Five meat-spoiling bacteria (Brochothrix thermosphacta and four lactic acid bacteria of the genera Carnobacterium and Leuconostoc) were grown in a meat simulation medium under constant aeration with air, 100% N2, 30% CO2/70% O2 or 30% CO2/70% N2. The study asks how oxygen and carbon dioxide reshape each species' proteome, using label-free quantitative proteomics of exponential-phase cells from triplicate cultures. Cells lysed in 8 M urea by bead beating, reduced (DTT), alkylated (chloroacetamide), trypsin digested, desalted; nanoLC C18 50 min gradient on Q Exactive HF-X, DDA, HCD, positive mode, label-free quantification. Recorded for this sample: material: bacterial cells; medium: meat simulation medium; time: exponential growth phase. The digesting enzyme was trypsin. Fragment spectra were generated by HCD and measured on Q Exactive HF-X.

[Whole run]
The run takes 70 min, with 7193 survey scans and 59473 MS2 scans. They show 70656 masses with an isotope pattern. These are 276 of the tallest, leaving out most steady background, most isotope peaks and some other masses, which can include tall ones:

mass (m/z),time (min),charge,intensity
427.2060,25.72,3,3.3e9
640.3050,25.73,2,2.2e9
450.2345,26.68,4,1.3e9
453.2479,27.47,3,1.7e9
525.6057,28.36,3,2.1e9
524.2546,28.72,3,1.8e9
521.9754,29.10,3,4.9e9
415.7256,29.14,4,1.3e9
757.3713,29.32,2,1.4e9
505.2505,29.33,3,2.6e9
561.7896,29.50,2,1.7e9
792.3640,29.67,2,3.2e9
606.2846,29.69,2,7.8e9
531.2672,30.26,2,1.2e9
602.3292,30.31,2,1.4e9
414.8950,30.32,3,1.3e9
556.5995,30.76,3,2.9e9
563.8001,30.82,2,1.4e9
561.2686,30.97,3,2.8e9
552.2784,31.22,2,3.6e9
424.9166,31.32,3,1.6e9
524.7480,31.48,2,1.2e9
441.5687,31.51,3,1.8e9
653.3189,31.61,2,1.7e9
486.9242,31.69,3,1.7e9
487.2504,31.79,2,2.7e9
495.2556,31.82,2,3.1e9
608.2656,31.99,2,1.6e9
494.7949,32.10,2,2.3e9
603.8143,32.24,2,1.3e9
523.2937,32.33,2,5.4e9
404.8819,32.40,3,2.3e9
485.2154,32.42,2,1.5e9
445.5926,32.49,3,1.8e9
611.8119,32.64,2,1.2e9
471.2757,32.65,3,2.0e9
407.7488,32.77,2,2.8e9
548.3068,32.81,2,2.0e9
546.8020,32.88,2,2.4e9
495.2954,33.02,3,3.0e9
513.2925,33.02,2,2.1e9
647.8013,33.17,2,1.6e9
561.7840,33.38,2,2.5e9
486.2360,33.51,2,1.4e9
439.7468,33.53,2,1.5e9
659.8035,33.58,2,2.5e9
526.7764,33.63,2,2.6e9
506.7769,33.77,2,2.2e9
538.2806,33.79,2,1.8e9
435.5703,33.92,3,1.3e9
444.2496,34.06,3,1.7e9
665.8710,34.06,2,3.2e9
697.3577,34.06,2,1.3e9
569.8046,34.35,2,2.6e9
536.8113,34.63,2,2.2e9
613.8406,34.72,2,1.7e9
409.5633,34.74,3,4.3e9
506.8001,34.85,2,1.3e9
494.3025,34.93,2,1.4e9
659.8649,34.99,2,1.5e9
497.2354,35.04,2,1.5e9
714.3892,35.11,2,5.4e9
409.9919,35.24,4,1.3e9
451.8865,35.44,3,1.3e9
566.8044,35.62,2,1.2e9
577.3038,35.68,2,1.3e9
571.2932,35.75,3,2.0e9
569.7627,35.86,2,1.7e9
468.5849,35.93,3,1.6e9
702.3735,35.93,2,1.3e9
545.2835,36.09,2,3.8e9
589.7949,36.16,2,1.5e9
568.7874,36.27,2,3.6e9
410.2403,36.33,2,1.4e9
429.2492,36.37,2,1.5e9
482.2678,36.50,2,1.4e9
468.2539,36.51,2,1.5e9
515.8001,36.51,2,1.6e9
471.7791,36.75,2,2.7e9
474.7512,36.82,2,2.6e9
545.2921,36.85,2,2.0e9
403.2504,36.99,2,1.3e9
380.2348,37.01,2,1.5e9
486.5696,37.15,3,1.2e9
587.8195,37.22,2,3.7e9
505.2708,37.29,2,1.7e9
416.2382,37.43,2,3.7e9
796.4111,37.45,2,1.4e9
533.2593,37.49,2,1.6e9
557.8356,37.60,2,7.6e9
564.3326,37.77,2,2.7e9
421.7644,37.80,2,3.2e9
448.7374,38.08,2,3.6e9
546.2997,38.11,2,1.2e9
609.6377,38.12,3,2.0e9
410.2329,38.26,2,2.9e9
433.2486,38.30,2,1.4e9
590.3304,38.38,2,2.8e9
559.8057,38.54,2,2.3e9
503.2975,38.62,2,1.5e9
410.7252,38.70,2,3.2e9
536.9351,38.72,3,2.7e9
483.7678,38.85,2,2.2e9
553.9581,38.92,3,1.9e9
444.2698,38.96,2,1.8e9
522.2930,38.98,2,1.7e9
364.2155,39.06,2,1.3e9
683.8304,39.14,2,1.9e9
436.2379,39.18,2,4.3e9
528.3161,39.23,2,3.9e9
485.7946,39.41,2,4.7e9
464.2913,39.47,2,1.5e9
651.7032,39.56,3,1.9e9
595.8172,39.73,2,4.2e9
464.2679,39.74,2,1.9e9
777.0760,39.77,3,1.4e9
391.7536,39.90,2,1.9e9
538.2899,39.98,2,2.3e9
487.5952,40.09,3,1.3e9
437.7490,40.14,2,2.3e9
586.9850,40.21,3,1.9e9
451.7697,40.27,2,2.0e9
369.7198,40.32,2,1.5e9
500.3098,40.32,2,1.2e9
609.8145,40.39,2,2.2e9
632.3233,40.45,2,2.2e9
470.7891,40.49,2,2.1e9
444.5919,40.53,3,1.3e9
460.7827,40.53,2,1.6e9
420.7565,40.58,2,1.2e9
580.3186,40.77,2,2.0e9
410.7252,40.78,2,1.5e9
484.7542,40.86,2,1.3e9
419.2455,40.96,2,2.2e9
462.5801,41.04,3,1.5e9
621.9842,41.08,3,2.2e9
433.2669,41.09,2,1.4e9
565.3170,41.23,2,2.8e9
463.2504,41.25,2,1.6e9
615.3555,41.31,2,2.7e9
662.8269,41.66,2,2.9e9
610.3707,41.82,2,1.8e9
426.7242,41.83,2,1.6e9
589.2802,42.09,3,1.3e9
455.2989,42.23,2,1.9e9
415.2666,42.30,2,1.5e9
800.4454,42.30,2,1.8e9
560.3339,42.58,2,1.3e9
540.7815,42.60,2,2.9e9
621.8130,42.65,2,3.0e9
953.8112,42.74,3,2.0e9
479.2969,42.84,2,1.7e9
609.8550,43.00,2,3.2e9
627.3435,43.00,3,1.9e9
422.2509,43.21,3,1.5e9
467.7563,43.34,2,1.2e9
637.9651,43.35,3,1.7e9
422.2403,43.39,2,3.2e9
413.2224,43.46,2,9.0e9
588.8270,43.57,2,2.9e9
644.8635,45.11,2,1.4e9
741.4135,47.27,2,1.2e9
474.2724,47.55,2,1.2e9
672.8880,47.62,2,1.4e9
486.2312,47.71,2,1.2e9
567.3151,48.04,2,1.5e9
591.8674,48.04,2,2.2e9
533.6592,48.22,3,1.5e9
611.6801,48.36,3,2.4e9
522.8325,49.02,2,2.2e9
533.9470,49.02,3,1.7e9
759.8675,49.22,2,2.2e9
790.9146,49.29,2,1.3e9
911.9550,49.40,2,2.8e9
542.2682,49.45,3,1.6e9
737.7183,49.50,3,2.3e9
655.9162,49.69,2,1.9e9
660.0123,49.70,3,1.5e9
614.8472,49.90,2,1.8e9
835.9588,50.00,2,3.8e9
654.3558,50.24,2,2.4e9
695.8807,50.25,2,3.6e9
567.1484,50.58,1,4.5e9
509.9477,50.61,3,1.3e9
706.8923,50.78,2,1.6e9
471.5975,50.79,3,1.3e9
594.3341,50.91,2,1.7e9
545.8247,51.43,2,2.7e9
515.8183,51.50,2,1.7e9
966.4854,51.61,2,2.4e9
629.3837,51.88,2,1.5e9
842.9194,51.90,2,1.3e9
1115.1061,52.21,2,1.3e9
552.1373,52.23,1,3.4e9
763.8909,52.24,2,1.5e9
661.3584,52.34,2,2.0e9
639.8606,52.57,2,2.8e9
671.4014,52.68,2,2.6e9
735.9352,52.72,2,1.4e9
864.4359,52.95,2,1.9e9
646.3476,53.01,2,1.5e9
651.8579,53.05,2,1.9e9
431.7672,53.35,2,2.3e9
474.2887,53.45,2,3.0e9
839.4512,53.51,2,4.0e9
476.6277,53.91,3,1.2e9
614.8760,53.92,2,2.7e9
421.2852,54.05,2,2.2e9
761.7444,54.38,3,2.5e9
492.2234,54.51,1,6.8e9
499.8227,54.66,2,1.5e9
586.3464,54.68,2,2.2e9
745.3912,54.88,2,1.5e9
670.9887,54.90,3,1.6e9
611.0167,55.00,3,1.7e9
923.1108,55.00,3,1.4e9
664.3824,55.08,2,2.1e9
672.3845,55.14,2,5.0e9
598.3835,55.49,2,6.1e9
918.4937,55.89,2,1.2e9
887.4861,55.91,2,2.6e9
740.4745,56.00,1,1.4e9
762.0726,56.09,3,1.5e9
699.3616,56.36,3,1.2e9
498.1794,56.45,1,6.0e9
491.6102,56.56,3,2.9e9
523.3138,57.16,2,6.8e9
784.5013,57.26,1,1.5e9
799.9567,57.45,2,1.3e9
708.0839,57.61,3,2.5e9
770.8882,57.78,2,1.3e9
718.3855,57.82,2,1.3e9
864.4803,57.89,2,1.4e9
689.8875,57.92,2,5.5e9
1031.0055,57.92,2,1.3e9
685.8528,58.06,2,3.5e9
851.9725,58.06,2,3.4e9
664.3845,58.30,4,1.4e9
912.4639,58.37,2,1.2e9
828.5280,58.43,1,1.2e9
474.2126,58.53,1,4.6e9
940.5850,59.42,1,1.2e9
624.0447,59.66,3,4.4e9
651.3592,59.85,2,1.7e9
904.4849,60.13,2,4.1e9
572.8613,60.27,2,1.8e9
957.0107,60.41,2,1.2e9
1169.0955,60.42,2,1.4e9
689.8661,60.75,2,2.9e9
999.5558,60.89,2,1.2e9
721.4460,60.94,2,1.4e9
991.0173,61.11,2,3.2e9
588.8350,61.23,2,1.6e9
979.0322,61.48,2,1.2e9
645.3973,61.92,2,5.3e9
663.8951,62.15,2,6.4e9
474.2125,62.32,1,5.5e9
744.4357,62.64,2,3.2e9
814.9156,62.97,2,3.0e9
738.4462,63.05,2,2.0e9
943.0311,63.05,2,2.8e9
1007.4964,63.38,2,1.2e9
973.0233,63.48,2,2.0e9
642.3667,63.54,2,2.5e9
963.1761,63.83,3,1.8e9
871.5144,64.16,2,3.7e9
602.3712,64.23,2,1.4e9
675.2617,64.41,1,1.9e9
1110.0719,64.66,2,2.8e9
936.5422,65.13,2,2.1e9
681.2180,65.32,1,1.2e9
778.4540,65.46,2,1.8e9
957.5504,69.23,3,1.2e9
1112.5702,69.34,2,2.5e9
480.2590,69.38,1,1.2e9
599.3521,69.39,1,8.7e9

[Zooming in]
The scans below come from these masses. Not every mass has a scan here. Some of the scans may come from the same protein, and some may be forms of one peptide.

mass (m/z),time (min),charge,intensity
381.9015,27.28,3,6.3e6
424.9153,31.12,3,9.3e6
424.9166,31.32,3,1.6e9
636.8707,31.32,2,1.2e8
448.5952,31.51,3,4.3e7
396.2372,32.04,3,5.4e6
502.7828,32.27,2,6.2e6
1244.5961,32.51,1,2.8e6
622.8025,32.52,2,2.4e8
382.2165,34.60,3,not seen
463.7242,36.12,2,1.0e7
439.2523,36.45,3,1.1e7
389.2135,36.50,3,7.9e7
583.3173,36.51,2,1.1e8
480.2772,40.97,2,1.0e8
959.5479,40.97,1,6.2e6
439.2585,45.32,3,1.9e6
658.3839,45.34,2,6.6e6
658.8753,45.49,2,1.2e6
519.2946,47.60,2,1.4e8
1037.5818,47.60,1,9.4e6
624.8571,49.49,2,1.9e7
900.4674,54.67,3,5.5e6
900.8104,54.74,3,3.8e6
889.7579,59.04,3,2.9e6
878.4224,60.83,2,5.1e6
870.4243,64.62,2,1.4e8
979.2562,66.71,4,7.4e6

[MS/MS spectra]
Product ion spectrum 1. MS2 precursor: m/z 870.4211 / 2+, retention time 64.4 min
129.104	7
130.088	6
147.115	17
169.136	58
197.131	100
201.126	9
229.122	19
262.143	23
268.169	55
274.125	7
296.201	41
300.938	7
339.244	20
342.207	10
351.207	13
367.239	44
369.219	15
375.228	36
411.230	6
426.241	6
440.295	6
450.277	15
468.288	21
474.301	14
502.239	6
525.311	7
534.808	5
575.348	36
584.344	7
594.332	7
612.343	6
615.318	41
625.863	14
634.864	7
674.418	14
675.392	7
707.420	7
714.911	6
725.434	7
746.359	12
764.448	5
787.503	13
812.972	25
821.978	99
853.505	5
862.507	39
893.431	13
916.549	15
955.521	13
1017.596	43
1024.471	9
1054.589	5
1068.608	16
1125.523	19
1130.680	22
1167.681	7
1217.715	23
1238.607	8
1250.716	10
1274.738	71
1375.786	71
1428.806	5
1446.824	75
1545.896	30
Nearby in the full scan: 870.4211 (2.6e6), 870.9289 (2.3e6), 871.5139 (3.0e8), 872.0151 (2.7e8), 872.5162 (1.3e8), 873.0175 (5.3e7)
Leading candidate: DLLC[+57.0215]LTMFMPQNEK - 0.90
Source protein: Peptide ABC transporter substrate-binding protein (MX635_07645, A0AAW8R9B1)
Ions assigned: y1 = 147.115 | y6 = 746.359 | y7 = 893.431 | y8 = 1024.471 | y10 = 1238.607 | b2 = 229.122 | b3 = 342.207 | b4 = 502.239 | b5 = 615.318 | b9 = 1125.523 | y1-H2O = 129.104 | y1-NH3 = 130.088 | a2 = 201.126

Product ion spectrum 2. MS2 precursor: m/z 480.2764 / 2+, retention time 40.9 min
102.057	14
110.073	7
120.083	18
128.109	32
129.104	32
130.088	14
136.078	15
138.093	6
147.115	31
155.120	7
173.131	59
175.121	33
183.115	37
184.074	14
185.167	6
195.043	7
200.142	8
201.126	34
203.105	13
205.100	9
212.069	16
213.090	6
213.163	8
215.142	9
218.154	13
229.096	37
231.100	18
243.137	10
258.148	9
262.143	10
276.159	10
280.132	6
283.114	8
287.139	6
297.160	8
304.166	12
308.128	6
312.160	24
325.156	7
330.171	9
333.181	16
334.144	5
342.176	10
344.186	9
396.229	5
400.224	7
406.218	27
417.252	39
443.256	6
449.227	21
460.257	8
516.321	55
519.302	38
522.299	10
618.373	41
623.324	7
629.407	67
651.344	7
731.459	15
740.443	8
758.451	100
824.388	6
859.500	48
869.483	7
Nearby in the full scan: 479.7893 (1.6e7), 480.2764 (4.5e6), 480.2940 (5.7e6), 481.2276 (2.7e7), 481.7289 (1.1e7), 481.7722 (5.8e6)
Leading candidate: NNIVLGMAK - 0.99
Source protein: Peptide ABC transporter substrate-binding protein (MX635_07645, A0AAW8R9B1)
Ions assigned: y1 = 147.115 | y2 = 218.154 | y4 = 406.218 | y5 = 519.302 | y6 = 618.373 | y7 = 731.459 | b2 = 229.096 | y1-H2O = 129.104 | y1-NH3 = 130.088 | y2-H2O = 200.142 | y2-NH3 = 201.126 | b2-NH3 = 212.069 | b3-NH3 = 325.156
Apparently also in the isolation window: VTELVLER/2 at m/z 479.79, with y1 = 175.121 | y2 = 304.166 | b3 = 330.171 | y3 = 417.252 | b4 = 443.256 | y4 = 516.321 | y5 = 629.407 | y6 = 758.451 | y7 = 859.500

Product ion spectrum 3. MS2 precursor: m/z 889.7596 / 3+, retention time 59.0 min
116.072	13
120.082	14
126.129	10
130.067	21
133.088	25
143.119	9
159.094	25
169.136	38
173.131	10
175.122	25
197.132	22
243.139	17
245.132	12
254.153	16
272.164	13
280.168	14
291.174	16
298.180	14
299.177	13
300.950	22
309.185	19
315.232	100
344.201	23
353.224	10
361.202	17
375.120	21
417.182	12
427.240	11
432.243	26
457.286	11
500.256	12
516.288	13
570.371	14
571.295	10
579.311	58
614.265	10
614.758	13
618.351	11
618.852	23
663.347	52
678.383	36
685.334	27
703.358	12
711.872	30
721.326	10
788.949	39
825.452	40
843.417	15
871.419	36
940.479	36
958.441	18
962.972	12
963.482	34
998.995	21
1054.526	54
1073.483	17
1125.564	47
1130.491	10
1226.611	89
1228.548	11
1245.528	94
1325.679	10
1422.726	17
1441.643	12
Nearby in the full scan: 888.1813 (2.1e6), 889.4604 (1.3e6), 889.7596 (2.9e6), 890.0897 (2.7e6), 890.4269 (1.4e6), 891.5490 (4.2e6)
Leading candidate: IRDDANWSN[+0.9840]GDPVTANDFVFAWR - 0.98
Source protein: Peptide ABC transporter substrate-binding protein (MX635_07645, A0AAW8R9B1)
Ions assigned: y1 = 175.122 | y2 = 361.202 | y3 = 432.243 | y4 = 579.311 | y5 = 678.383 | y6 = 825.452 | y7 = 940.479 | y8 = 1054.526 | y9 = 1125.564 | y10 = 1226.611 | y11 = 1325.679 | y11²⁺ = 663.347 | y12 = 1422.726 | y12²⁺ = 711.872 | b4 = 500.256 | b5 = 571.295 | b6 = 685.334 | b7 = 871.419 | b8 = 958.441 | b9 = 1073.483 | b10 = 1130.491 | b11 = 1245.528 | b13 = 1441.643 | b13²⁺ = 721.326 | y12-NH3²⁺ = 703.358 | b11-H2O²⁺ = 614.265 | b11-NH3²⁺ = 614.758 | a7 = 843.417 | int(PV-CO) = 169.136 | int(PV) = 197.132 | int(VTA-H2O) = 254.153 | int(VTA) = 272.164 | int(PVT-H2O) = 280.168 | int(PVT) = 298.180 | int(SN[+0.9840]GD) = 375.120 | F immonium = 120.082 | W immonium = 159.094

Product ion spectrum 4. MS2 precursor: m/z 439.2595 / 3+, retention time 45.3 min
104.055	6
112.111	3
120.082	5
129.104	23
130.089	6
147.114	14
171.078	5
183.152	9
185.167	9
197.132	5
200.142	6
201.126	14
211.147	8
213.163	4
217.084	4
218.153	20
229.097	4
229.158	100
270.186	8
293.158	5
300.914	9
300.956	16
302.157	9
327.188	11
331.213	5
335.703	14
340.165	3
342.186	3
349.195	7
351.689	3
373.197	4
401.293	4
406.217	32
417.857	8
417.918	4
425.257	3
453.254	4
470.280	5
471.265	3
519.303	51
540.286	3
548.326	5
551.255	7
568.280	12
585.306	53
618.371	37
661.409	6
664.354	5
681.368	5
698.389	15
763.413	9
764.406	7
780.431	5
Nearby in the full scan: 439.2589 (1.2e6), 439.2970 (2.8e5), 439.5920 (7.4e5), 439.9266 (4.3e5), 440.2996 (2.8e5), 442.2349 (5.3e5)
Compared with scan 2, this peptide measures about 356.22 Da heavier. Shared peaks include that scan's y1, y2, y4, y5 and y6. Moved by the same mass: scan 2's b2 to 585.306 (b5 here).
Leading candidate: DLKNNIVLGMAK - 0.99
Source protein: Peptide ABC transporter substrate-binding protein (MX635_07645, A0AAW8R9B1)
Ions assigned: y1 = 147.114 | y2 = 218.153 | y3 = 349.195 | y4 = 406.217 | y5 = 519.303 | y6 = 618.371 | b4 = 471.265 | b5 = 585.306 | b5²⁺ = 293.158 | b6 = 698.389 | y1-H2O = 129.104 | y1-NH3 = 130.089 | y2-H2O = 200.142 | b4-H2O = 453.254 | b5-NH3 = 568.280 | b6-NH3 = 681.368 | b7-NH3 = 780.431 | a2 = 201.126 | int(IV-CO) = 185.167 | int(IV) = 213.163 | int(NN) = 229.097 | int(VLG) = 270.186 | int(LGM) = 302.157 | int(LGMA) = 373.197 | int(LKNN) = 470.280 | M immonium = 104.055

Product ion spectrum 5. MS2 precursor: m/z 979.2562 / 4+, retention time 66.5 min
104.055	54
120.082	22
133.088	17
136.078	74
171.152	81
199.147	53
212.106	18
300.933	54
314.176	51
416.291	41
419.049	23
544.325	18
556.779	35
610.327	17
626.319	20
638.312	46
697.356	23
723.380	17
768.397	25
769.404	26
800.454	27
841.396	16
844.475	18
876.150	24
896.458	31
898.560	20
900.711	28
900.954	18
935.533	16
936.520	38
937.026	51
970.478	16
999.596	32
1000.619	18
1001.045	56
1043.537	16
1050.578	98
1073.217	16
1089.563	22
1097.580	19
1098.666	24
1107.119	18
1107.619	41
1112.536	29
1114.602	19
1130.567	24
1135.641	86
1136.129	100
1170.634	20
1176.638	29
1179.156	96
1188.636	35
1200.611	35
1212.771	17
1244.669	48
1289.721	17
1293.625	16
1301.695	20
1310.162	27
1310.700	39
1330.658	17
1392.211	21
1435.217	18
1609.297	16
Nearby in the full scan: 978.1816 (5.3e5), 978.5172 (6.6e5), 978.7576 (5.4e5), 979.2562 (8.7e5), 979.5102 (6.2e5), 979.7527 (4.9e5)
Leading candidate: VVDPNTAAQFSYMMSGIVENATEITKGEKPATDLGVK at M+2 - 0.90
Source protein: Peptide ABC transporter substrate-binding protein (MX635_07645, A0AAW8R9B1)
Ions assigned: y4 = 416.291 | y8 = 800.454 | y11 = 1114.602 | y18²⁺ = 936.520 | y19²⁺ = 1001.045 | y20²⁺ = 1050.578 | y21²⁺ = 1107.119 | y22²⁺ = 1135.641 | y23²⁺ = 1179.156 | y24²⁺ = 1244.669 | y25²⁺ = 1310.162 | y27²⁺ = 1435.217 | b2 = 199.147 | b3 = 314.176 | b6 = 626.319 | b7 = 697.356 | b8 = 768.397 | b9 = 896.458 | b10 = 1043.537 | b11 = 1130.567 | b12 = 1293.625 | y11-NH3 = 1097.580 | y23-NH3²⁺ = 1170.634 | y25-NH3²⁺ = 1301.695 | b11-H2O = 1112.536 | a2 = 171.152 | int(PN) = 212.106 | M immonium = 104.055 | F immonium = 120.082 | Y immonium = 136.078 | b8 isotope = 769.404 | y18²⁺ isotope = 937.026 | y21²⁺ isotope = 1107.619

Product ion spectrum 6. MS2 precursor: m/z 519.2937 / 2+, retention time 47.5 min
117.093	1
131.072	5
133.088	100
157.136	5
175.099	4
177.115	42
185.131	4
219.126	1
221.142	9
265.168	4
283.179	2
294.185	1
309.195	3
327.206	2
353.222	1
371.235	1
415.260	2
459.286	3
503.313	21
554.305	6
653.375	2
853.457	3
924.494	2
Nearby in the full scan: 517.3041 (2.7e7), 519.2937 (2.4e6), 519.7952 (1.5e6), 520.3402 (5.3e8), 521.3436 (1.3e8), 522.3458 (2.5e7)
Leading candidate: LAAEVPYFK - 0.90
Source protein: Peptide ABC transporter substrate-binding protein (MX635_07645, A0AAW8R9B1)
Ions assigned: y2 = 294.185 | y4 = 554.305 | y5 = 653.375 | y7 = 853.457 | y8 = 924.494 | b2 = 185.131 | a2 = 157.136

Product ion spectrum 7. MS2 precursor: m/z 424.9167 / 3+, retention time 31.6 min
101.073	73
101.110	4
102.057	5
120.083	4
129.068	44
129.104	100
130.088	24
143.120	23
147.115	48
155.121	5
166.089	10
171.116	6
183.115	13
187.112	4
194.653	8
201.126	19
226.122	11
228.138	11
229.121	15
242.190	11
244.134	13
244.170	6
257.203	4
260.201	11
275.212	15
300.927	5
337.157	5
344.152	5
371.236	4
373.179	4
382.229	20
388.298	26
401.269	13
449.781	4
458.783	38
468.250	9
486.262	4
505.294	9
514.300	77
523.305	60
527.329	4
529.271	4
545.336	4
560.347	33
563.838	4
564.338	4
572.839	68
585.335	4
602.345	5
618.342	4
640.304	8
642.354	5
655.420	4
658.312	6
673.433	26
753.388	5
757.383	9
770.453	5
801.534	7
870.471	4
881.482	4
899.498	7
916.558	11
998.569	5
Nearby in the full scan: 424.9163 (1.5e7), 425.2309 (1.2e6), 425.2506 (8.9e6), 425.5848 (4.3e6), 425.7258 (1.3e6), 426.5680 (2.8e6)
Leading candidate: GAVEDKLGDIKK - 0.99
Source protein: CsbD family protein (CKN69_00095, A0A2R7ZWJ2)
Ions assigned: y1 = 147.115 | y2 = 275.212 | y3 = 388.298 | y3²⁺ = 194.653 | y5 = 560.347 | y6 = 673.433 | y7 = 801.534 | y7²⁺ = 401.269 | y8 = 916.558 | y8²⁺ = 458.783 | y9²⁺ = 523.305 | y10²⁺ = 572.839 | y10³⁺ = 382.229 | b2 = 129.068 | b3 = 228.138 | y1-H2O = 129.104 | y1-NH3 = 130.088 | y2-H2O = 257.203 | y6-H2O = 655.420 | y8-H2O²⁺ = 449.781 | y9-H2O²⁺ = 514.300 | y10-H2O²⁺ = 563.838 | b8-NH3 = 753.388 | a2 = 101.073 | int(AV-CO) = 143.120 | int(AV) = 171.116 | int(VE-CO) = 201.126 | int(VE) = 229.121 | int(KL) = 242.190 | int(DK) = 244.134 | int(VED) = 344.152 | int(EDK) = 373.179 | int(EDKL) = 486.262 | K immonium = 101.110 | E immonium = 102.057 | y10-H2O²⁺ isotope = 564.338

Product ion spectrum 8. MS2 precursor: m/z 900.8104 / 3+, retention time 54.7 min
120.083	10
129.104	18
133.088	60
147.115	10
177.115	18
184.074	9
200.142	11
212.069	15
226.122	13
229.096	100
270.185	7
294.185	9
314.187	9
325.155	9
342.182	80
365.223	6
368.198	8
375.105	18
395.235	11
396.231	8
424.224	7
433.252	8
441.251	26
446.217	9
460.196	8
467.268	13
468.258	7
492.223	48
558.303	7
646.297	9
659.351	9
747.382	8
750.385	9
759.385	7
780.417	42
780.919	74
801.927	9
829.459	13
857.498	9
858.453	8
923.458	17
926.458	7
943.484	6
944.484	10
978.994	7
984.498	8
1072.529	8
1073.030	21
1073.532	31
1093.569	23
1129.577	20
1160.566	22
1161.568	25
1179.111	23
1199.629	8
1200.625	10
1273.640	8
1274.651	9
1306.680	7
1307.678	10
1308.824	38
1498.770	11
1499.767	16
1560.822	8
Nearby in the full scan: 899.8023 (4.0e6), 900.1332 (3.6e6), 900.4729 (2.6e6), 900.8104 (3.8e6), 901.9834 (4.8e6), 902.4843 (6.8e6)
Leading candidate: NNIVLGMAKEEPQ[+0.9840]ISEDGLTYTFK at M+2 - 0.90
Source protein: Peptide ABC transporter substrate-binding protein (MX635_07645, A0AAW8R9B1)
Ions assigned: y1 = 147.115 | y2 = 294.185 | y3 = 395.235 | y4 = 558.303 | y5 = 659.351 | y7 = 829.459 | y8 = 944.484 | y9 = 1073.532 | y10 = 1160.566 | y11 = 1273.640 | y13 = 1499.767 | y13²⁺ = 750.385 | y16²⁺ = 943.484 | y17²⁺ = 978.994 | y19²⁺ = 1073.030 | y20²⁺ = 1129.577 | y21²⁺ = 1179.111 | b2 = 229.096 | b3 = 342.182 | b4 = 441.251 | b11 = 1199.629 | y1-H2O = 129.104 | b2-NH3 = 212.069 | b3-NH3 = 325.155 | b4-NH3 = 424.224 | a3 = 314.187 | int(VLG) = 270.185 | F immonium = 120.083 | y10 isotope = 1161.568 | b11 isotope = 1200.625 | y11 isotope = 1274.651

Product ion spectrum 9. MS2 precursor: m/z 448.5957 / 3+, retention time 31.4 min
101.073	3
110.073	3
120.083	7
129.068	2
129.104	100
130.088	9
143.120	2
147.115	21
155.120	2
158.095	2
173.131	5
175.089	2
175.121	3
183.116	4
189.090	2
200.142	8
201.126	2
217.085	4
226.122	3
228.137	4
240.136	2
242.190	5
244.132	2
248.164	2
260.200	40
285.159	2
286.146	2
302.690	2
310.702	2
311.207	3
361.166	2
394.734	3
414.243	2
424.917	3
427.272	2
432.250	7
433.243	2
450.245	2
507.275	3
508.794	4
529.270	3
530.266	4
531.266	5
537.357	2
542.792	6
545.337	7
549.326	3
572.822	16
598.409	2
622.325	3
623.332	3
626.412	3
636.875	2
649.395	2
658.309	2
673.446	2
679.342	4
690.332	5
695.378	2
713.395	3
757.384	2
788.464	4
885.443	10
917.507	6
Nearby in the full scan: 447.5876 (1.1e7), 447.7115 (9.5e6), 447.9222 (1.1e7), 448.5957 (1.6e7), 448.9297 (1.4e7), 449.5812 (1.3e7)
Leading candidate: AKGAVEDKLGDIK - 0.99
Source protein: CsbD family protein (CKN69_00095, A0A2R7ZWJ2)
Ions assigned: y1 = 147.115 | y2 = 260.200 | y4 = 432.250 | y5 = 545.337 | y7 = 788.464 | y7²⁺ = 394.734 | y8 = 917.507 | y9²⁺ = 508.794 | y11²⁺ = 572.822 | y12²⁺ = 636.875 | y12³⁺ = 424.917 | b2 = 200.142 | b5 = 427.272 | b11²⁺ = 542.792 | y1-H2O = 129.104 | y1-NH3 = 130.088 | y2-H2O = 242.190 | y4-H2O = 414.243 | b2-NH3 = 183.116 | b3-NH3 = 240.136 | b3-H2O²⁺ = 120.083 | int(GAV) = 228.137 | int(LGD) = 286.146

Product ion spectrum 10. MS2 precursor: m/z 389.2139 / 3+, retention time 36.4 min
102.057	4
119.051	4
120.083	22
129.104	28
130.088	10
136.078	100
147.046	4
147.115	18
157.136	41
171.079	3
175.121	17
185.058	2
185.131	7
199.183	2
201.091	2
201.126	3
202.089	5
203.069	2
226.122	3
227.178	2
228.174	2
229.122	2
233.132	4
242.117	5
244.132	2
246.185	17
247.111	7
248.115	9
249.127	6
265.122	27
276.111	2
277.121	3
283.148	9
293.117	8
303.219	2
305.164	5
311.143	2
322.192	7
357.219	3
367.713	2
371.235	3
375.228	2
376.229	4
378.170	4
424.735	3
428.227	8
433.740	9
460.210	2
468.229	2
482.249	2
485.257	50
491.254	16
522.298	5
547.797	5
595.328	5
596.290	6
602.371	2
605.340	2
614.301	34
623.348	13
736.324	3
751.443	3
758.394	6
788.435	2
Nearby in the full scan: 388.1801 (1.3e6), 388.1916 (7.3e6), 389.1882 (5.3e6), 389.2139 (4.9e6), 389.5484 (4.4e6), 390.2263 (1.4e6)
Leading candidate: ALDDKTFEVK - 0.99
Source protein: Peptide ABC transporter substrate-binding protein (MX635_07645, A0AAW8R9B1)
Ions assigned: y1 = 147.115 | y2 = 246.185 | y3 = 375.228 | y4 = 522.298 | y5 = 623.348 | y6 = 751.443 | y6²⁺ = 376.229 | y7²⁺ = 433.740 | y8²⁺ = 491.254 | y9²⁺ = 547.797 | b2 = 185.131 | y1-H2O = 129.104 | y1-NH3 = 130.088 | y2-H2O = 228.174 | y3-H2O = 357.219 | y5-H2O = 605.340 | y6-NH3²⁺ = 367.713 | y7-H2O²⁺ = 424.735 | y8-H2O²⁺ = 482.249 | a2 = 157.136 | int(TFE) = 378.170 | int(DDKT) = 460.210 | E immonium = 102.057 | F immonium = 120.083

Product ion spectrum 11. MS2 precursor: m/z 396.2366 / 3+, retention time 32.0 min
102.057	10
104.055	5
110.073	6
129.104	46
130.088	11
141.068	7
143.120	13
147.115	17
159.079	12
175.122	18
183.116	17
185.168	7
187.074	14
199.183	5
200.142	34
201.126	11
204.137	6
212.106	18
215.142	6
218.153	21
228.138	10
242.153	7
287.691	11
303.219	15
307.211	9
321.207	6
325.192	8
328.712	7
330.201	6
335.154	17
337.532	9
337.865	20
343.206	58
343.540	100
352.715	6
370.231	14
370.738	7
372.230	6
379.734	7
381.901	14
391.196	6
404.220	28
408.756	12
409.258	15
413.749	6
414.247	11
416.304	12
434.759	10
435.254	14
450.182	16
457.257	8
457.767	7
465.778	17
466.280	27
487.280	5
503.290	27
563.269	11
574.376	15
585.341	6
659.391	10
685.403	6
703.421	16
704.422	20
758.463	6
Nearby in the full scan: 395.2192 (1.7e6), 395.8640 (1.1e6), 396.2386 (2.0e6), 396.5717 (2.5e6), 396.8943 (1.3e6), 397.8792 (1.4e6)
Leading candidate: [+43.0058]-GLKDKVVGEAK - 0.35
Source protein: CsbD family protein (CKN69_00095, A0A2R7ZWJ2), if the peptide is right
Ions assigned: y1 = 147.115 | y2 = 218.153 | y4 = 404.220 | y5 = 503.290 | b5 = 585.341 | y1-H2O = 129.104 | y1-NH3 = 130.088 | y2-H2O = 200.142 | y2-NH3 = 201.126 | b3-NH3 = 325.192 | E immonium = 102.057

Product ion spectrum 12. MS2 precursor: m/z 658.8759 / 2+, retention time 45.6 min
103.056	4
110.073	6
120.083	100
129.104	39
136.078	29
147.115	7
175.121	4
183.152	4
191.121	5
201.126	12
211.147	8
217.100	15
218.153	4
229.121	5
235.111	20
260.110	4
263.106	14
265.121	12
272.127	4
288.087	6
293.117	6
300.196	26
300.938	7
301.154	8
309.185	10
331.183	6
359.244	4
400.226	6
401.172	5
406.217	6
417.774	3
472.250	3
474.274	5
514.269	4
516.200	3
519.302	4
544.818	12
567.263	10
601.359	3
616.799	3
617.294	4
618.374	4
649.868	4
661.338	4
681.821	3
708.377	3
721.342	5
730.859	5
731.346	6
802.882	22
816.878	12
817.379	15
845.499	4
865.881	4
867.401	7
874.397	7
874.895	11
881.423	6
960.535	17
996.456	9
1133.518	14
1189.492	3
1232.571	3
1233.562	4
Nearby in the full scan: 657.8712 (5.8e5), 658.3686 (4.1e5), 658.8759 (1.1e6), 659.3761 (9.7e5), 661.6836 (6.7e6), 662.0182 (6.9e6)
Relative to scan 4, the neutral mass is about 0.98 Da heavier. Recurring here: that scan's y1, y2, y4, y5 and y6.
Leading candidate: DLKN[+0.9840]NIVLGMAK - 0.90
Source protein: Peptide ABC transporter substrate-binding protein (MX635_07645, A0AAW8R9B1)
Ions assigned: y1 = 147.115 | y2 = 218.153 | y4 = 406.217 | y5 = 519.302 | y6 = 618.374 | y8 = 845.499 | y9 = 960.535 | y10²⁺ = 544.818 | y11²⁺ = 601.359 | b2 = 229.121 | y1-H2O = 129.104 | y3-H2O = 331.183 | y9-NH3²⁺ = 472.250 | a2 = 201.126 | precursor-H2O²⁺ = 649.868

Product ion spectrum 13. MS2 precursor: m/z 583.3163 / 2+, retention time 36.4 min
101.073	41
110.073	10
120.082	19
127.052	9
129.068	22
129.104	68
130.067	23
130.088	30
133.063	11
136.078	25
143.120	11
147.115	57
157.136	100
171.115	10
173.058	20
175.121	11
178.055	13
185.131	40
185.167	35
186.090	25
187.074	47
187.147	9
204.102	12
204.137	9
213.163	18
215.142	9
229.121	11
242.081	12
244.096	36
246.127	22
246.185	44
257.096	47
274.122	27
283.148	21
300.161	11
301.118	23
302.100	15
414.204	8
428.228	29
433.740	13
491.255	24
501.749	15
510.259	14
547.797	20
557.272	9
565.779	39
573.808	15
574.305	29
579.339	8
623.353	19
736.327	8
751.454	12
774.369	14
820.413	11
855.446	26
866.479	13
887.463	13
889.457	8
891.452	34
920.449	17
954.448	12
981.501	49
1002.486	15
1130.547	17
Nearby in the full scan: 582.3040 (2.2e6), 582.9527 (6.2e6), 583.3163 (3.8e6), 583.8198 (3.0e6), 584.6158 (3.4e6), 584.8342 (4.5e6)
The same neutral mass as scan 10, in a different charge state and at about the same time. Recurring here: scan 10's b2, y1, y2, y5, y7²⁺, y8²⁺ and y9²⁺.
Leading candidate: ALDDKTFEVK - 0.99
Source protein: Peptide ABC transporter substrate-binding protein (MX635_07645, A0AAW8R9B1)
Ions assigned: y1 = 147.115 | y2 = 246.185 | y5 = 623.353 | y7 = 866.479 | y7²⁺ = 433.740 | y8 = 981.501 | y8²⁺ = 491.255 | y9²⁺ = 547.797 | b2 = 185.131 | b3 = 300.161 | b8 = 920.449 | b9²⁺ = 510.259 | y1-H2O = 129.104 | y1-NH3 = 130.088 | b9-NH3 = 1002.486 | b9-NH3²⁺ = 501.749 | a2 = 157.136 | precursor-H2O²⁺ = 574.305 | F immonium = 120.082

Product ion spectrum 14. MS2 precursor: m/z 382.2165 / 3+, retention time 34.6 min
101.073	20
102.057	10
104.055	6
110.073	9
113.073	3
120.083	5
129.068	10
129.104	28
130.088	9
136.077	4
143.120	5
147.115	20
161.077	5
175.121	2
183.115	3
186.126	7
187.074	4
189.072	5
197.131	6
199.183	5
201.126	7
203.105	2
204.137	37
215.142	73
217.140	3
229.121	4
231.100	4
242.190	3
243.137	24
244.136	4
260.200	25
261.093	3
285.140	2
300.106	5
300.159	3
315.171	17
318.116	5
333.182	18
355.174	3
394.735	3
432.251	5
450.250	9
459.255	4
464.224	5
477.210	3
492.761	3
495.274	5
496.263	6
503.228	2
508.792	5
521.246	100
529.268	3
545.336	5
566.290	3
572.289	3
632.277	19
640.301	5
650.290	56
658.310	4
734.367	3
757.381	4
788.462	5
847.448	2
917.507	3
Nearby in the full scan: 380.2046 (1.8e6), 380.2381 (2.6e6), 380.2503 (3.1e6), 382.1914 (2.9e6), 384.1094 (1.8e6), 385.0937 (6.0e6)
Relative to scan 7, this peptide measures about 128.10 Da lighter. Recurring here: that scan's b2 and y1. Shifted by that mass, divided by the ion's charge: scan 7's y3 to 260.200 (y2 here), y5 to 432.251 (y4 here), y6 to 545.336 (y5 here), y8 to 788.462 (y7 here), y8²⁺ to 394.735 (y7²⁺ here).
Leading candidate: GAVEDKLGDIK - 0.99
Source protein: CsbD family protein (CKN69_00095, A0A2R7ZWJ2)
Ions assigned: y1 = 147.115 | y2 = 260.200 | y4 = 432.251 | y5 = 545.336 | y7 = 788.462 | y7²⁺ = 394.735 | y8 = 917.507 | y8²⁺ = 459.255 | y9²⁺ = 508.792 | b2 = 129.068 | y1-H2O = 129.104 | y1-NH3 = 130.088 | y2-H2O = 242.190 | y8-H2O²⁺ = 450.250 | a2 = 101.073 | E immonium = 102.057

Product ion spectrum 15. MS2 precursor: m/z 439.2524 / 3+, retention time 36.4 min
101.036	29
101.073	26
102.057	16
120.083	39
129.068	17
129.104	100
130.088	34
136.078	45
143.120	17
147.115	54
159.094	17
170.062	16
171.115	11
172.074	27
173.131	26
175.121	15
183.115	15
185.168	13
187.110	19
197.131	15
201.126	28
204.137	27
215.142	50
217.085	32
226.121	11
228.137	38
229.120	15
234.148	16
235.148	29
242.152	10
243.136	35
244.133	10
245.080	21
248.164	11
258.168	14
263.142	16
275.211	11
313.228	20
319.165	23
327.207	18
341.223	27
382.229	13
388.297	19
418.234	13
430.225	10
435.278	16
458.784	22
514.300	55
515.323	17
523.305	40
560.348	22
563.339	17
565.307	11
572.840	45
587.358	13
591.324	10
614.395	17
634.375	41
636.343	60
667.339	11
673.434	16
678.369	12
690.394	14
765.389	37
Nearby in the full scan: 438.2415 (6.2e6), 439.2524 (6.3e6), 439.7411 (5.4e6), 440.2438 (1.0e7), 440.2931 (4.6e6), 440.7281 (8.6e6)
Against scan 7, the neutral mass is about 43.01 Da heavier. The peaks in common include scan 7's y2, y3, y5, y6, y8²⁺, y9²⁺, y10²⁺ and y10³⁺. Moved by the same mass: that scan's b2 to 172.074.
Leading candidate: [+43.0058]-GAVEDKLGDIKK - 0.85
Source protein: CsbD family protein (CKN69_00095, A0A2R7ZWJ2)
Ions assigned: y1 = 147.115 | y2 = 275.211 | y3 = 388.297 | y5 = 560.348 | y6 = 673.434 | y8²⁺ = 458.784 | y9²⁺ = 523.305 | y10²⁺ = 572.840 | y10³⁺ = 382.229 | b1 = 101.036 | b2 = 172.074 | y1-H2O = 129.104 | y1-NH3 = 130.088 | y9-H2O²⁺ = 514.300 | E immonium = 102.057

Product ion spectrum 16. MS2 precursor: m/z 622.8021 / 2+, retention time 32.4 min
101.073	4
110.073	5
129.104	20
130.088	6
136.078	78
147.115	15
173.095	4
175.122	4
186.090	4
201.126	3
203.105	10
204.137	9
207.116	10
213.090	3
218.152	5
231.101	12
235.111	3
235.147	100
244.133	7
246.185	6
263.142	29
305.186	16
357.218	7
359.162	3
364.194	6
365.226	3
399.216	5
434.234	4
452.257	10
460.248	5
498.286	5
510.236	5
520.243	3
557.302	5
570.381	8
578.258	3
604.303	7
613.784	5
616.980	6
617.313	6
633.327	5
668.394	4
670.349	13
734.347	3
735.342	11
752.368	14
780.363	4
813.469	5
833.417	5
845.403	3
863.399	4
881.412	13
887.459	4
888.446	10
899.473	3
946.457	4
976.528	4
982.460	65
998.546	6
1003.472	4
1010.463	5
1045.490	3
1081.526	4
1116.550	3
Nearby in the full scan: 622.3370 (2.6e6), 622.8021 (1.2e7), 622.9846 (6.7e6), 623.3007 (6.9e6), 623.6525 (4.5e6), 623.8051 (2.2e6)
Leading candidate: YVTEQGDSFAK - 0.99
Source protein: Peptide ABC transporter substrate-binding protein (MX635_07645, A0AAW8R9B1)
Ions assigned: y1 = 147.115 | y2 = 218.152 | y3 = 365.226 | y4 = 452.257 | y7 = 752.368 | y8 = 881.412 | y9 = 982.460 | y10 = 1081.526 | b2 = 263.142 | b3 = 364.194 | y1-H2O = 129.104 | y1-NH3 = 130.088 | y2-NH3 = 201.126 | y7-NH3 = 735.342 | y8-H2O = 863.399 | a2 = 235.147 | int(QG) = 186.090 | int(TE-CO) = 203.105 | int(SF-CO) = 207.116 | int(TE-H2O) = 213.090 | int(TE) = 231.101 | int(SF) = 235.111 | int(TEQ) = 359.162 | Q immonium = 101.073 | Y immonium = 136.078

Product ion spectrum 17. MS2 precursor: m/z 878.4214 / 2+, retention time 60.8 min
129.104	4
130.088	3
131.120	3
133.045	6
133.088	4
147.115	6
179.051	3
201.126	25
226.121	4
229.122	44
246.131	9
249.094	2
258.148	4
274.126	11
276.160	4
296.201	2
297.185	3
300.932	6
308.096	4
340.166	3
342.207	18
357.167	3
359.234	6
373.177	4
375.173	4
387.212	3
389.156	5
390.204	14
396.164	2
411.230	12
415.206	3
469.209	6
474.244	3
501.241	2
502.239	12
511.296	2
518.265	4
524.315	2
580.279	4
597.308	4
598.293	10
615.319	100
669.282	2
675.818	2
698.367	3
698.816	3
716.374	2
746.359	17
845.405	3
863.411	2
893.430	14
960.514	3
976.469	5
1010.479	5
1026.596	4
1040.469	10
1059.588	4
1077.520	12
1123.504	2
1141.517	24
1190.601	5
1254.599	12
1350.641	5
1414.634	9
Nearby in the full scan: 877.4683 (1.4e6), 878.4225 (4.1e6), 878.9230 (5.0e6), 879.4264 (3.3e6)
Relative to scan 1, this peptide measures about 16.00 Da heavier. Recurring here: scan 1's b2, b3, b4, b5, y1, y6 and y7. Moved by the same mass: scan 1's b9 to 1141.517, y8 to 1040.469, y10 to 1254.599.
Leading candidate: DLLC[+57.0215]LTM[+15.9949]FMPQNEK - 0.99
Source protein: Peptide ABC transporter substrate-binding protein (MX635_07645, A0AAW8R9B1)
Ions assigned: y1 = 147.115 | y2 = 276.160 | y3 = 390.204 | y4 = 518.265 | y6 = 746.359 | y7 = 893.430 | y8 = 1040.469 | y10 = 1254.599 | y11 = 1414.634 | b2 = 229.122 | b3 = 342.207 | b4 = 502.239 | b5 = 615.319 | b6 = 716.374 | b7 = 863.411 | b8 = 1010.479 | b9 = 1141.517 | y1-H2O = 129.104 | y1-NH3 = 130.088 | y2-H2O = 258.148 | y3-NH3 = 373.177 | y4-NH3 = 501.241 | y5-NH3 = 598.293 | y8-CH4SO = 976.469 | y9-CH4SO = 1077.520 | y10-CH4SO = 1190.601 | y11-CH4SO = 1350.641 | y11-H2O²⁺ = 698.816 | b5-H2O = 597.308 | b6-H2O = 698.367 | b7-H2O = 845.405 | b9-H2O = 1123.504 | a2 = 201.126 | a4 = 474.244 | int(PQ) = 226.121 | int(LC[+57.0215]-CO) = 246.131 | int(TM[+15.9949]) = 249.094 | int(LC[+57.0215]) = 274.126 | int(PQN) = 340.166 | int(C[+57.0215]LT) = 375.173 | int(LLC[+57.0215]) = 387.212 | int(TM[+15.9949]F) = 396.164 | int(PQNE) = 469.209 | C(cam) immonium = 133.045

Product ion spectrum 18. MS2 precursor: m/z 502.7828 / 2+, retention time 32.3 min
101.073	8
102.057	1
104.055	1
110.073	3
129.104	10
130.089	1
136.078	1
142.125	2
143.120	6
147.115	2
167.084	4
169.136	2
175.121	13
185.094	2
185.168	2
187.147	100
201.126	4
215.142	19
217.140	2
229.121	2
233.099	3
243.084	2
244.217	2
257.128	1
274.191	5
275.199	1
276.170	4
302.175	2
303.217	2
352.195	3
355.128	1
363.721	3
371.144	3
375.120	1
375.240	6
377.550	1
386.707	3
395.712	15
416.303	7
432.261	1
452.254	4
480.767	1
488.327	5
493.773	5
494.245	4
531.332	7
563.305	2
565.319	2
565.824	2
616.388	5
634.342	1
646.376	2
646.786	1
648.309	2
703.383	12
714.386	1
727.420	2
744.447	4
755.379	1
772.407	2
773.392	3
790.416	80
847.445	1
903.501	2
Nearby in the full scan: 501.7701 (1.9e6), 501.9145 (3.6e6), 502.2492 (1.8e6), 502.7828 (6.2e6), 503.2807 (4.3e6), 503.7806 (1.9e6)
Leading candidate: TLSGLM[+15.9949]KE[-18.0106]K - 0.85
Source protein: ABC transporter family protein (CKN69_11985, A0A7Z8CX66)
Ions assigned: y1 = 147.115 | y6 = 703.383 | y6²⁺ = 352.195 | y7 = 790.416 | y7²⁺ = 395.712 | y8 = 903.501 | y8²⁺ = 452.254 | b2 = 215.142 | b3 = 302.175 | y1-H2O = 129.104 | y1-NH3 = 130.089 | y7-H2O = 772.407 | y7-NH3 = 773.392 | y7-H2O²⁺ = 386.707 | a2 = 187.147 | precursor-H2O²⁺ = 493.773 | int(LS) = 201.126 | M immonium = 104.055

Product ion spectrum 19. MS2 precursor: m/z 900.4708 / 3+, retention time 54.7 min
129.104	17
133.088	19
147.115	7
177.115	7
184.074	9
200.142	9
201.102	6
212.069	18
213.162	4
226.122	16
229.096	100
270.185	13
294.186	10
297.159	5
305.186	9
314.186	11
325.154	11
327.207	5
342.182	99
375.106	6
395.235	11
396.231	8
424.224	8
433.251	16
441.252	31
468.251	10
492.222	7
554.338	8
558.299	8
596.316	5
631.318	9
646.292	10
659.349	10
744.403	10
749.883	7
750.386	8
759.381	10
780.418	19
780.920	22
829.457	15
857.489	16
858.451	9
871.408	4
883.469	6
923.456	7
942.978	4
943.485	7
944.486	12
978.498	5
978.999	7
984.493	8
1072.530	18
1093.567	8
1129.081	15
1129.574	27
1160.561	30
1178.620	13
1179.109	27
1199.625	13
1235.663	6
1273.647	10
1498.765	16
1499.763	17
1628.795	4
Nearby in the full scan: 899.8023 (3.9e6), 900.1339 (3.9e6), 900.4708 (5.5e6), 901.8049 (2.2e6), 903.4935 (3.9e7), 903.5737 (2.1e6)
Leading candidate: NNIVLGMAKEEPQISEDGLTYTFK at M+2 - 0.99
Source protein: Peptide ABC transporter substrate-binding protein (MX635_07645, A0AAW8R9B1)
Ions assigned: y1 = 147.115 | y2 = 294.186 | y3 = 395.235 | y4 = 558.299 | y5 = 659.349 | y7 = 829.457 | y8 = 944.486 | y10 = 1160.561 | y11 = 1273.647 | y13 = 1498.765 | y13²⁺ = 749.883 | y16²⁺ = 942.978 | y17²⁺ = 978.498 | y19²⁺ = 1072.530 | y20²⁺ = 1129.081 | b2 = 229.096 | b3 = 342.182 | b4 = 441.252 | b5 = 554.338 | b11 = 1199.625 | y1-H2O = 129.104 | b2-NH3 = 212.069 | b3-NH3 = 325.154 | b4-NH3 = 424.224 | a2 = 201.102 | a3 = 314.186 | int(AK) = 200.142 | int(IV) = 213.162 | int(PQ) = 226.122 | int(VLG) = 270.185 | int(NIV) = 327.207 | int(EPQI) = 468.251 | y13²⁺ isotope = 750.386 | y16²⁺ isotope = 943.485 | y17²⁺ isotope = 978.999 | y20²⁺ isotope = 1129.574 | y13 isotope = 1499.763

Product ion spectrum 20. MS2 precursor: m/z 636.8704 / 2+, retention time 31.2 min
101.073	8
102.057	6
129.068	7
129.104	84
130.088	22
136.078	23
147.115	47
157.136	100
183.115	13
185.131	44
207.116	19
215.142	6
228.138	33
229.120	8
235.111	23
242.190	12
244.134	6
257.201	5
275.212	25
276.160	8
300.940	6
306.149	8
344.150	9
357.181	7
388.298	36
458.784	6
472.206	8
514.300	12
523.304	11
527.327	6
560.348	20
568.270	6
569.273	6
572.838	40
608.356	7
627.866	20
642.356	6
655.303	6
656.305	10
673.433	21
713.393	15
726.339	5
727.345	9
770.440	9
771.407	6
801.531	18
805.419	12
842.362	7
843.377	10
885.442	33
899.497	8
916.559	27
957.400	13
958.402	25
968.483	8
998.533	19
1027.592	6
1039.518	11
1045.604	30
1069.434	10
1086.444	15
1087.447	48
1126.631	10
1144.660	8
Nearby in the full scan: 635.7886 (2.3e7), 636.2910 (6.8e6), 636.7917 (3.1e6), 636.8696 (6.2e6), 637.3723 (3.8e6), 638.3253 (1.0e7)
The same neutral mass as scan 7, in a different charge state and at about the same time. Shared peaks include scan 7's y3, y5, y6, y7, y8, y8²⁺, y9²⁺ and y10²⁺.
Leading candidate: GAVEDKLGDIKK - 0.99
Source protein: CsbD family protein (CKN69_00095, A0A2R7ZWJ2)
Ions assigned: y1 = 147.115 | y2 = 275.212 | y3 = 388.298 | y5 = 560.348 | y6 = 673.433 | y7 = 801.531 | y8 = 916.559 | y8²⁺ = 458.784 | y9 = 1045.604 | y9²⁺ = 523.304 | y10²⁺ = 572.838 | y11²⁺ = 608.356 | b2 = 129.068 | b3 = 228.138 | b4 = 357.181 | b5 = 472.206 | b7 = 713.393 | b9 = 885.442 | b10 = 998.533 | b11 = 1126.631 | y1-H2O = 129.104 | y1-NH3 = 130.088 | y2-H2O = 257.201 | y9-H2O = 1027.592 | y9-H2O²⁺ = 514.300 | a2 = 101.073 | precursor-H2O²⁺ = 627.866 | int(VE) = 229.120 | int(KL) = 242.190 | int(DK) = 244.134 | int(VED) = 344.150 | E immonium = 102.057

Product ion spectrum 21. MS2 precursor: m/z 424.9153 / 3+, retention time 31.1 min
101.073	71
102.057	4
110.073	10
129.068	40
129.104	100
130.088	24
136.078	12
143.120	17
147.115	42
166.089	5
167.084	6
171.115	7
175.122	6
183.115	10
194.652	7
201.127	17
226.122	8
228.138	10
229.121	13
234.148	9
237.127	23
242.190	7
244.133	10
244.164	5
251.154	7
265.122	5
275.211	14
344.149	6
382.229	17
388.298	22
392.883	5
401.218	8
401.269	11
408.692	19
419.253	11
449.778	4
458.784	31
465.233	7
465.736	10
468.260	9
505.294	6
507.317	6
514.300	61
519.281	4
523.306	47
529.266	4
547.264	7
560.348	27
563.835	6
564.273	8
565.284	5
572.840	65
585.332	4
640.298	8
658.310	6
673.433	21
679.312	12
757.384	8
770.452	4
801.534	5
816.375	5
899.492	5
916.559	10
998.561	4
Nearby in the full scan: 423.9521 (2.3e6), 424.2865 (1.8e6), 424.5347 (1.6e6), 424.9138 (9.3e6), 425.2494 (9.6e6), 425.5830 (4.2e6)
Same neutral mass as scan 20, at another charge and at about the same time. Shared peaks include that scan's y3, y5, y6, y7, y8, y8²⁺, y9²⁺ and y10²⁺.
Leading candidate: GAVEDKLGDIKK - 0.99
Source protein: CsbD family protein (CKN69_00095, A0A2R7ZWJ2)
Ions assigned: y1 = 147.115 | y2 = 275.211 | y3 = 388.298 | y3²⁺ = 194.652 | y5 = 560.348 | y6 = 673.433 | y7 = 801.534 | y7²⁺ = 401.269 | y8 = 916.559 | y8²⁺ = 458.784 | y9²⁺ = 523.306 | y10²⁺ = 572.840 | y10³⁺ = 382.229 | b2 = 129.068 | b3 = 228.138 | y1-H2O = 129.104 | y1-NH3 = 130.088 | y8-H2O²⁺ = 449.778 | y9-H2O²⁺ = 514.300 | y10-H2O²⁺ = 563.835 | a2 = 101.073 | int(AV-CO) = 143.120 | int(AV) = 171.115 | int(VE-CO) = 201.127 | int(VE) = 229.121 | int(KL) = 242.190 | int(DK) = 244.133 | int(VED) = 344.149 | E immonium = 102.057

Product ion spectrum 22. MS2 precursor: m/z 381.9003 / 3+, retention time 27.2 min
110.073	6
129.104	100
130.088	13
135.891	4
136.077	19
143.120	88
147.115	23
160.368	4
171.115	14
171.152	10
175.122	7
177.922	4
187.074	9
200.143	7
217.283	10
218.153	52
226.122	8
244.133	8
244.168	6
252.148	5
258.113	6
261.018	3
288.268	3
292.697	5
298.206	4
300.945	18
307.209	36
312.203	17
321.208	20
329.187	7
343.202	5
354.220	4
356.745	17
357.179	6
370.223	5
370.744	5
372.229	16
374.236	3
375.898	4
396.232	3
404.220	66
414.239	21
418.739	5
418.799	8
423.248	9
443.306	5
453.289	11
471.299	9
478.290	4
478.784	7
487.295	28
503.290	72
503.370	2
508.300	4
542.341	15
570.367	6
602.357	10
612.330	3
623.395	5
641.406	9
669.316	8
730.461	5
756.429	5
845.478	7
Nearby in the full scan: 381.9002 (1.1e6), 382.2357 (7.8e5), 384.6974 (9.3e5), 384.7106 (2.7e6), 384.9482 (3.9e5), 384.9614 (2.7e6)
Leading candidate: GLKDKVVGEAK - 0.99
Source protein: CsbD family protein (CKN69_00095, A0A2R7ZWJ2)
Ions assigned: y1 = 147.115 | y2 = 218.153 | y4 = 404.220 | y5 = 503.290 | y5²⁺ = 252.148 | y6 = 602.357 | y7 = 730.461 | y8 = 845.478 | y8²⁺ = 423.248 | y9²⁺ = 487.295 | b2 = 171.115 | b4 = 414.239 | b5 = 542.341 | b6 = 641.406 | b6²⁺ = 321.208 | b7²⁺ = 370.744 | y1-H2O = 129.104 | y1-NH3 = 130.088 | y2-H2O = 200.143 | y3-H2O = 329.187 | y9-H2O²⁺ = 478.290 | y9-NH3²⁺ = 478.784 | b4-H2O = 396.232 | b6-H2O = 623.395 | b6-H2O²⁺ = 312.203 | a2 = 143.120 | precursor-H2O³⁺ = 375.898 | int(GE) = 187.074 | int(KD) = 244.133 | int(GEA) = 258.113 | int(DKV) = 343.202 | int(VGEA) = 357.179 | int(KDK) = 372.229 | int(KDKV) = 471.299

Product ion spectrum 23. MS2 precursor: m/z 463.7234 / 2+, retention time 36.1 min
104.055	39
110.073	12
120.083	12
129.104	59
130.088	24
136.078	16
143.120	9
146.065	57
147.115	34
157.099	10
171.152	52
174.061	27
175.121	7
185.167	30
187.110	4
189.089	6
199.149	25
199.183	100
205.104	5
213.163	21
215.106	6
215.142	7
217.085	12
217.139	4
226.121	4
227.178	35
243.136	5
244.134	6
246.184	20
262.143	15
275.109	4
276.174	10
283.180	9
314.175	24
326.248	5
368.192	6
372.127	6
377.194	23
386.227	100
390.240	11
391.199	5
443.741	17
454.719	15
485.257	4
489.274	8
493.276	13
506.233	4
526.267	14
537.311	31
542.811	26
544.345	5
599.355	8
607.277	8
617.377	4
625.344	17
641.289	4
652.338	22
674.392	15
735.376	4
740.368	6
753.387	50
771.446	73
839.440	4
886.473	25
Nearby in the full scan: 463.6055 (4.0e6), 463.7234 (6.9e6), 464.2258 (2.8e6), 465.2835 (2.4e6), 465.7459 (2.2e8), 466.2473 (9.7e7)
Leading candidate: [+42.0106]-MTDFKDK - 0.99
Source protein: CsbD family protein (CKN69_00095, A0A2R7ZWJ2)
Ions assigned: y1 = 147.115 | y2 = 262.143 | y3 = 390.240 | y4 = 537.311 | y5 = 652.338 | y6 = 753.387 | y6²⁺ = 377.194 | b1 = 174.061 | b2 = 275.109 | y1-H2O = 129.104 | y1-NH3 = 130.088 | y2-H2O = 244.134 | y6-H2O = 735.376 | y6-H2O²⁺ = 368.192 | b3-H2O = 372.127 | a1 = 146.065 | precursor-H2O²⁺ = 454.719 | int(DFK) = 391.199 | int(DFKD) = 506.233 | M immonium = 104.055 | F immonium = 120.083

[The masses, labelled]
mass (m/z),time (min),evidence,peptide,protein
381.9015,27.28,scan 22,GLKDKVVGEAK,CsbD family protein (A0A2R7ZWJ2)
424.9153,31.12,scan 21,GAVEDKLGDIKK,CsbD family protein (A0A2R7ZWJ2)
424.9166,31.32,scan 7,GAVEDKLGDIKK,CsbD family protein (A0A2R7ZWJ2)
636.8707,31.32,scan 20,GAVEDKLGDIKK,CsbD family protein (A0A2R7ZWJ2)
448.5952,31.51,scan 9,AKGAVEDKLGDIK,CsbD family protein (A0A2R7ZWJ2)
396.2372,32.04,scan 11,[+43.0058]-GLKDKVVGEAK (only a guess),"CsbD family protein (A0A2R7ZWJ2), if the peptide is right"
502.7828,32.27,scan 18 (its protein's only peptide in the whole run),TLSGLM[+15.9949]KE[-18.0106]K,ABC transporter family protein (A0A7Z8CX66) (rests on one peptide)
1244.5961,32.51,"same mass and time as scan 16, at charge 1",YVTEQGDSFAK,Peptide ABC transporter substrate-binding protein (A0AAW8R9B1)
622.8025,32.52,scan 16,YVTEQGDSFAK,Peptide ABC transporter substrate-binding protein (A0AAW8R9B1)
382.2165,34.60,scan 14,GAVEDKLGDIK,CsbD family protein (A0A2R7ZWJ2)
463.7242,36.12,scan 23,[+42.0106]-MTDFKDK,CsbD family protein (A0A2R7ZWJ2)
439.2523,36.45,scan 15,[+43.0058]-GAVEDKLGDIKK,CsbD family protein (A0A2R7ZWJ2)
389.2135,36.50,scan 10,ALDDKTFEVK,Peptide ABC transporter substrate-binding protein (A0AAW8R9B1)
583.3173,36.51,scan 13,ALDDKTFEVK,Peptide ABC transporter substrate-binding protein (A0AAW8R9B1)
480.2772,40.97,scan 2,NNIVLGMAK,Peptide ABC transporter substrate-binding protein (A0AAW8R9B1)
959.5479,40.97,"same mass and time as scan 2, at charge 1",NNIVLGMAK,Peptide ABC transporter substrate-binding protein (A0AAW8R9B1)
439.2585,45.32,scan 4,DLKNNIVLGMAK,Peptide ABC transporter substrate-binding protein (A0AAW8R9B1)
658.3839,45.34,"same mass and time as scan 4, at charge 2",DLKNNIVLGMAK,Peptide ABC transporter substrate-binding protein (A0AAW8R9B1)
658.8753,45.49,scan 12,DLKN[+0.9840]NIVLGMAK,Peptide ABC transporter substrate-binding protein (A0AAW8R9B1)
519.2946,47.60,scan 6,LAAEVPYFK,Peptide ABC transporter substrate-binding protein (A0AAW8R9B1)
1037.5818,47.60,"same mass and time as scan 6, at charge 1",LAAEVPYFK,Peptide ABC transporter substrate-binding protein (A0AAW8R9B1)
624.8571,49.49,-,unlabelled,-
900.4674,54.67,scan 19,NNIVLGMAKEEPQISEDGLTYTFK at M+2,Peptide ABC transporter substrate-binding protein (A0AAW8R9B1)
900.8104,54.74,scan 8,NNIVLGMAKEEPQ[+0.9840]ISEDGLTYTFK at M+2,Peptide ABC transporter substrate-binding protein (A0AAW8R9B1)
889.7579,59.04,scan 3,IRDDANWSN[+0.9840]GDPVTANDFVFAWR,Peptide ABC transporter substrate-binding protein (A0AAW8R9B1)
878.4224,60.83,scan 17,DLLC[+57.0215]LTM[+15.9949]FMPQNEK,Peptide ABC transporter substrate-binding protein (A0AAW8R9B1)
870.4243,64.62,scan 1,DLLC[+57.0215]LTMFMPQNEK,Peptide ABC transporter substrate-binding protein (A0AAW8R9B1)
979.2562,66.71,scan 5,VVDPNTAAQFSYMMSGIVENATEITKGEKPATDLGVK at M+2,Peptide ABC transporter substrate-binding protein (A0AAW8R9B1)

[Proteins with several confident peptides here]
- Scans 1, 2, 3, 4, 5, 6, 8, 10, 12, 13, 16, 17 and 19: 9 peptides of Peptide ABC transporter substrate-binding protein (MX635_07645, A0AAW8R9B1). These scans cover residues 83-132 and 134-214 of its 559 residues.
- Scans 7, 9, 14, 15, 20, 21, 22 and 23: 5 peptides of CsbD family protein (CKN69_00095, A0A2R7ZWJ2). These scans cover residues 1-7, 10-20 and 41-54 of its 54 residues. Scan 11 may belong here too.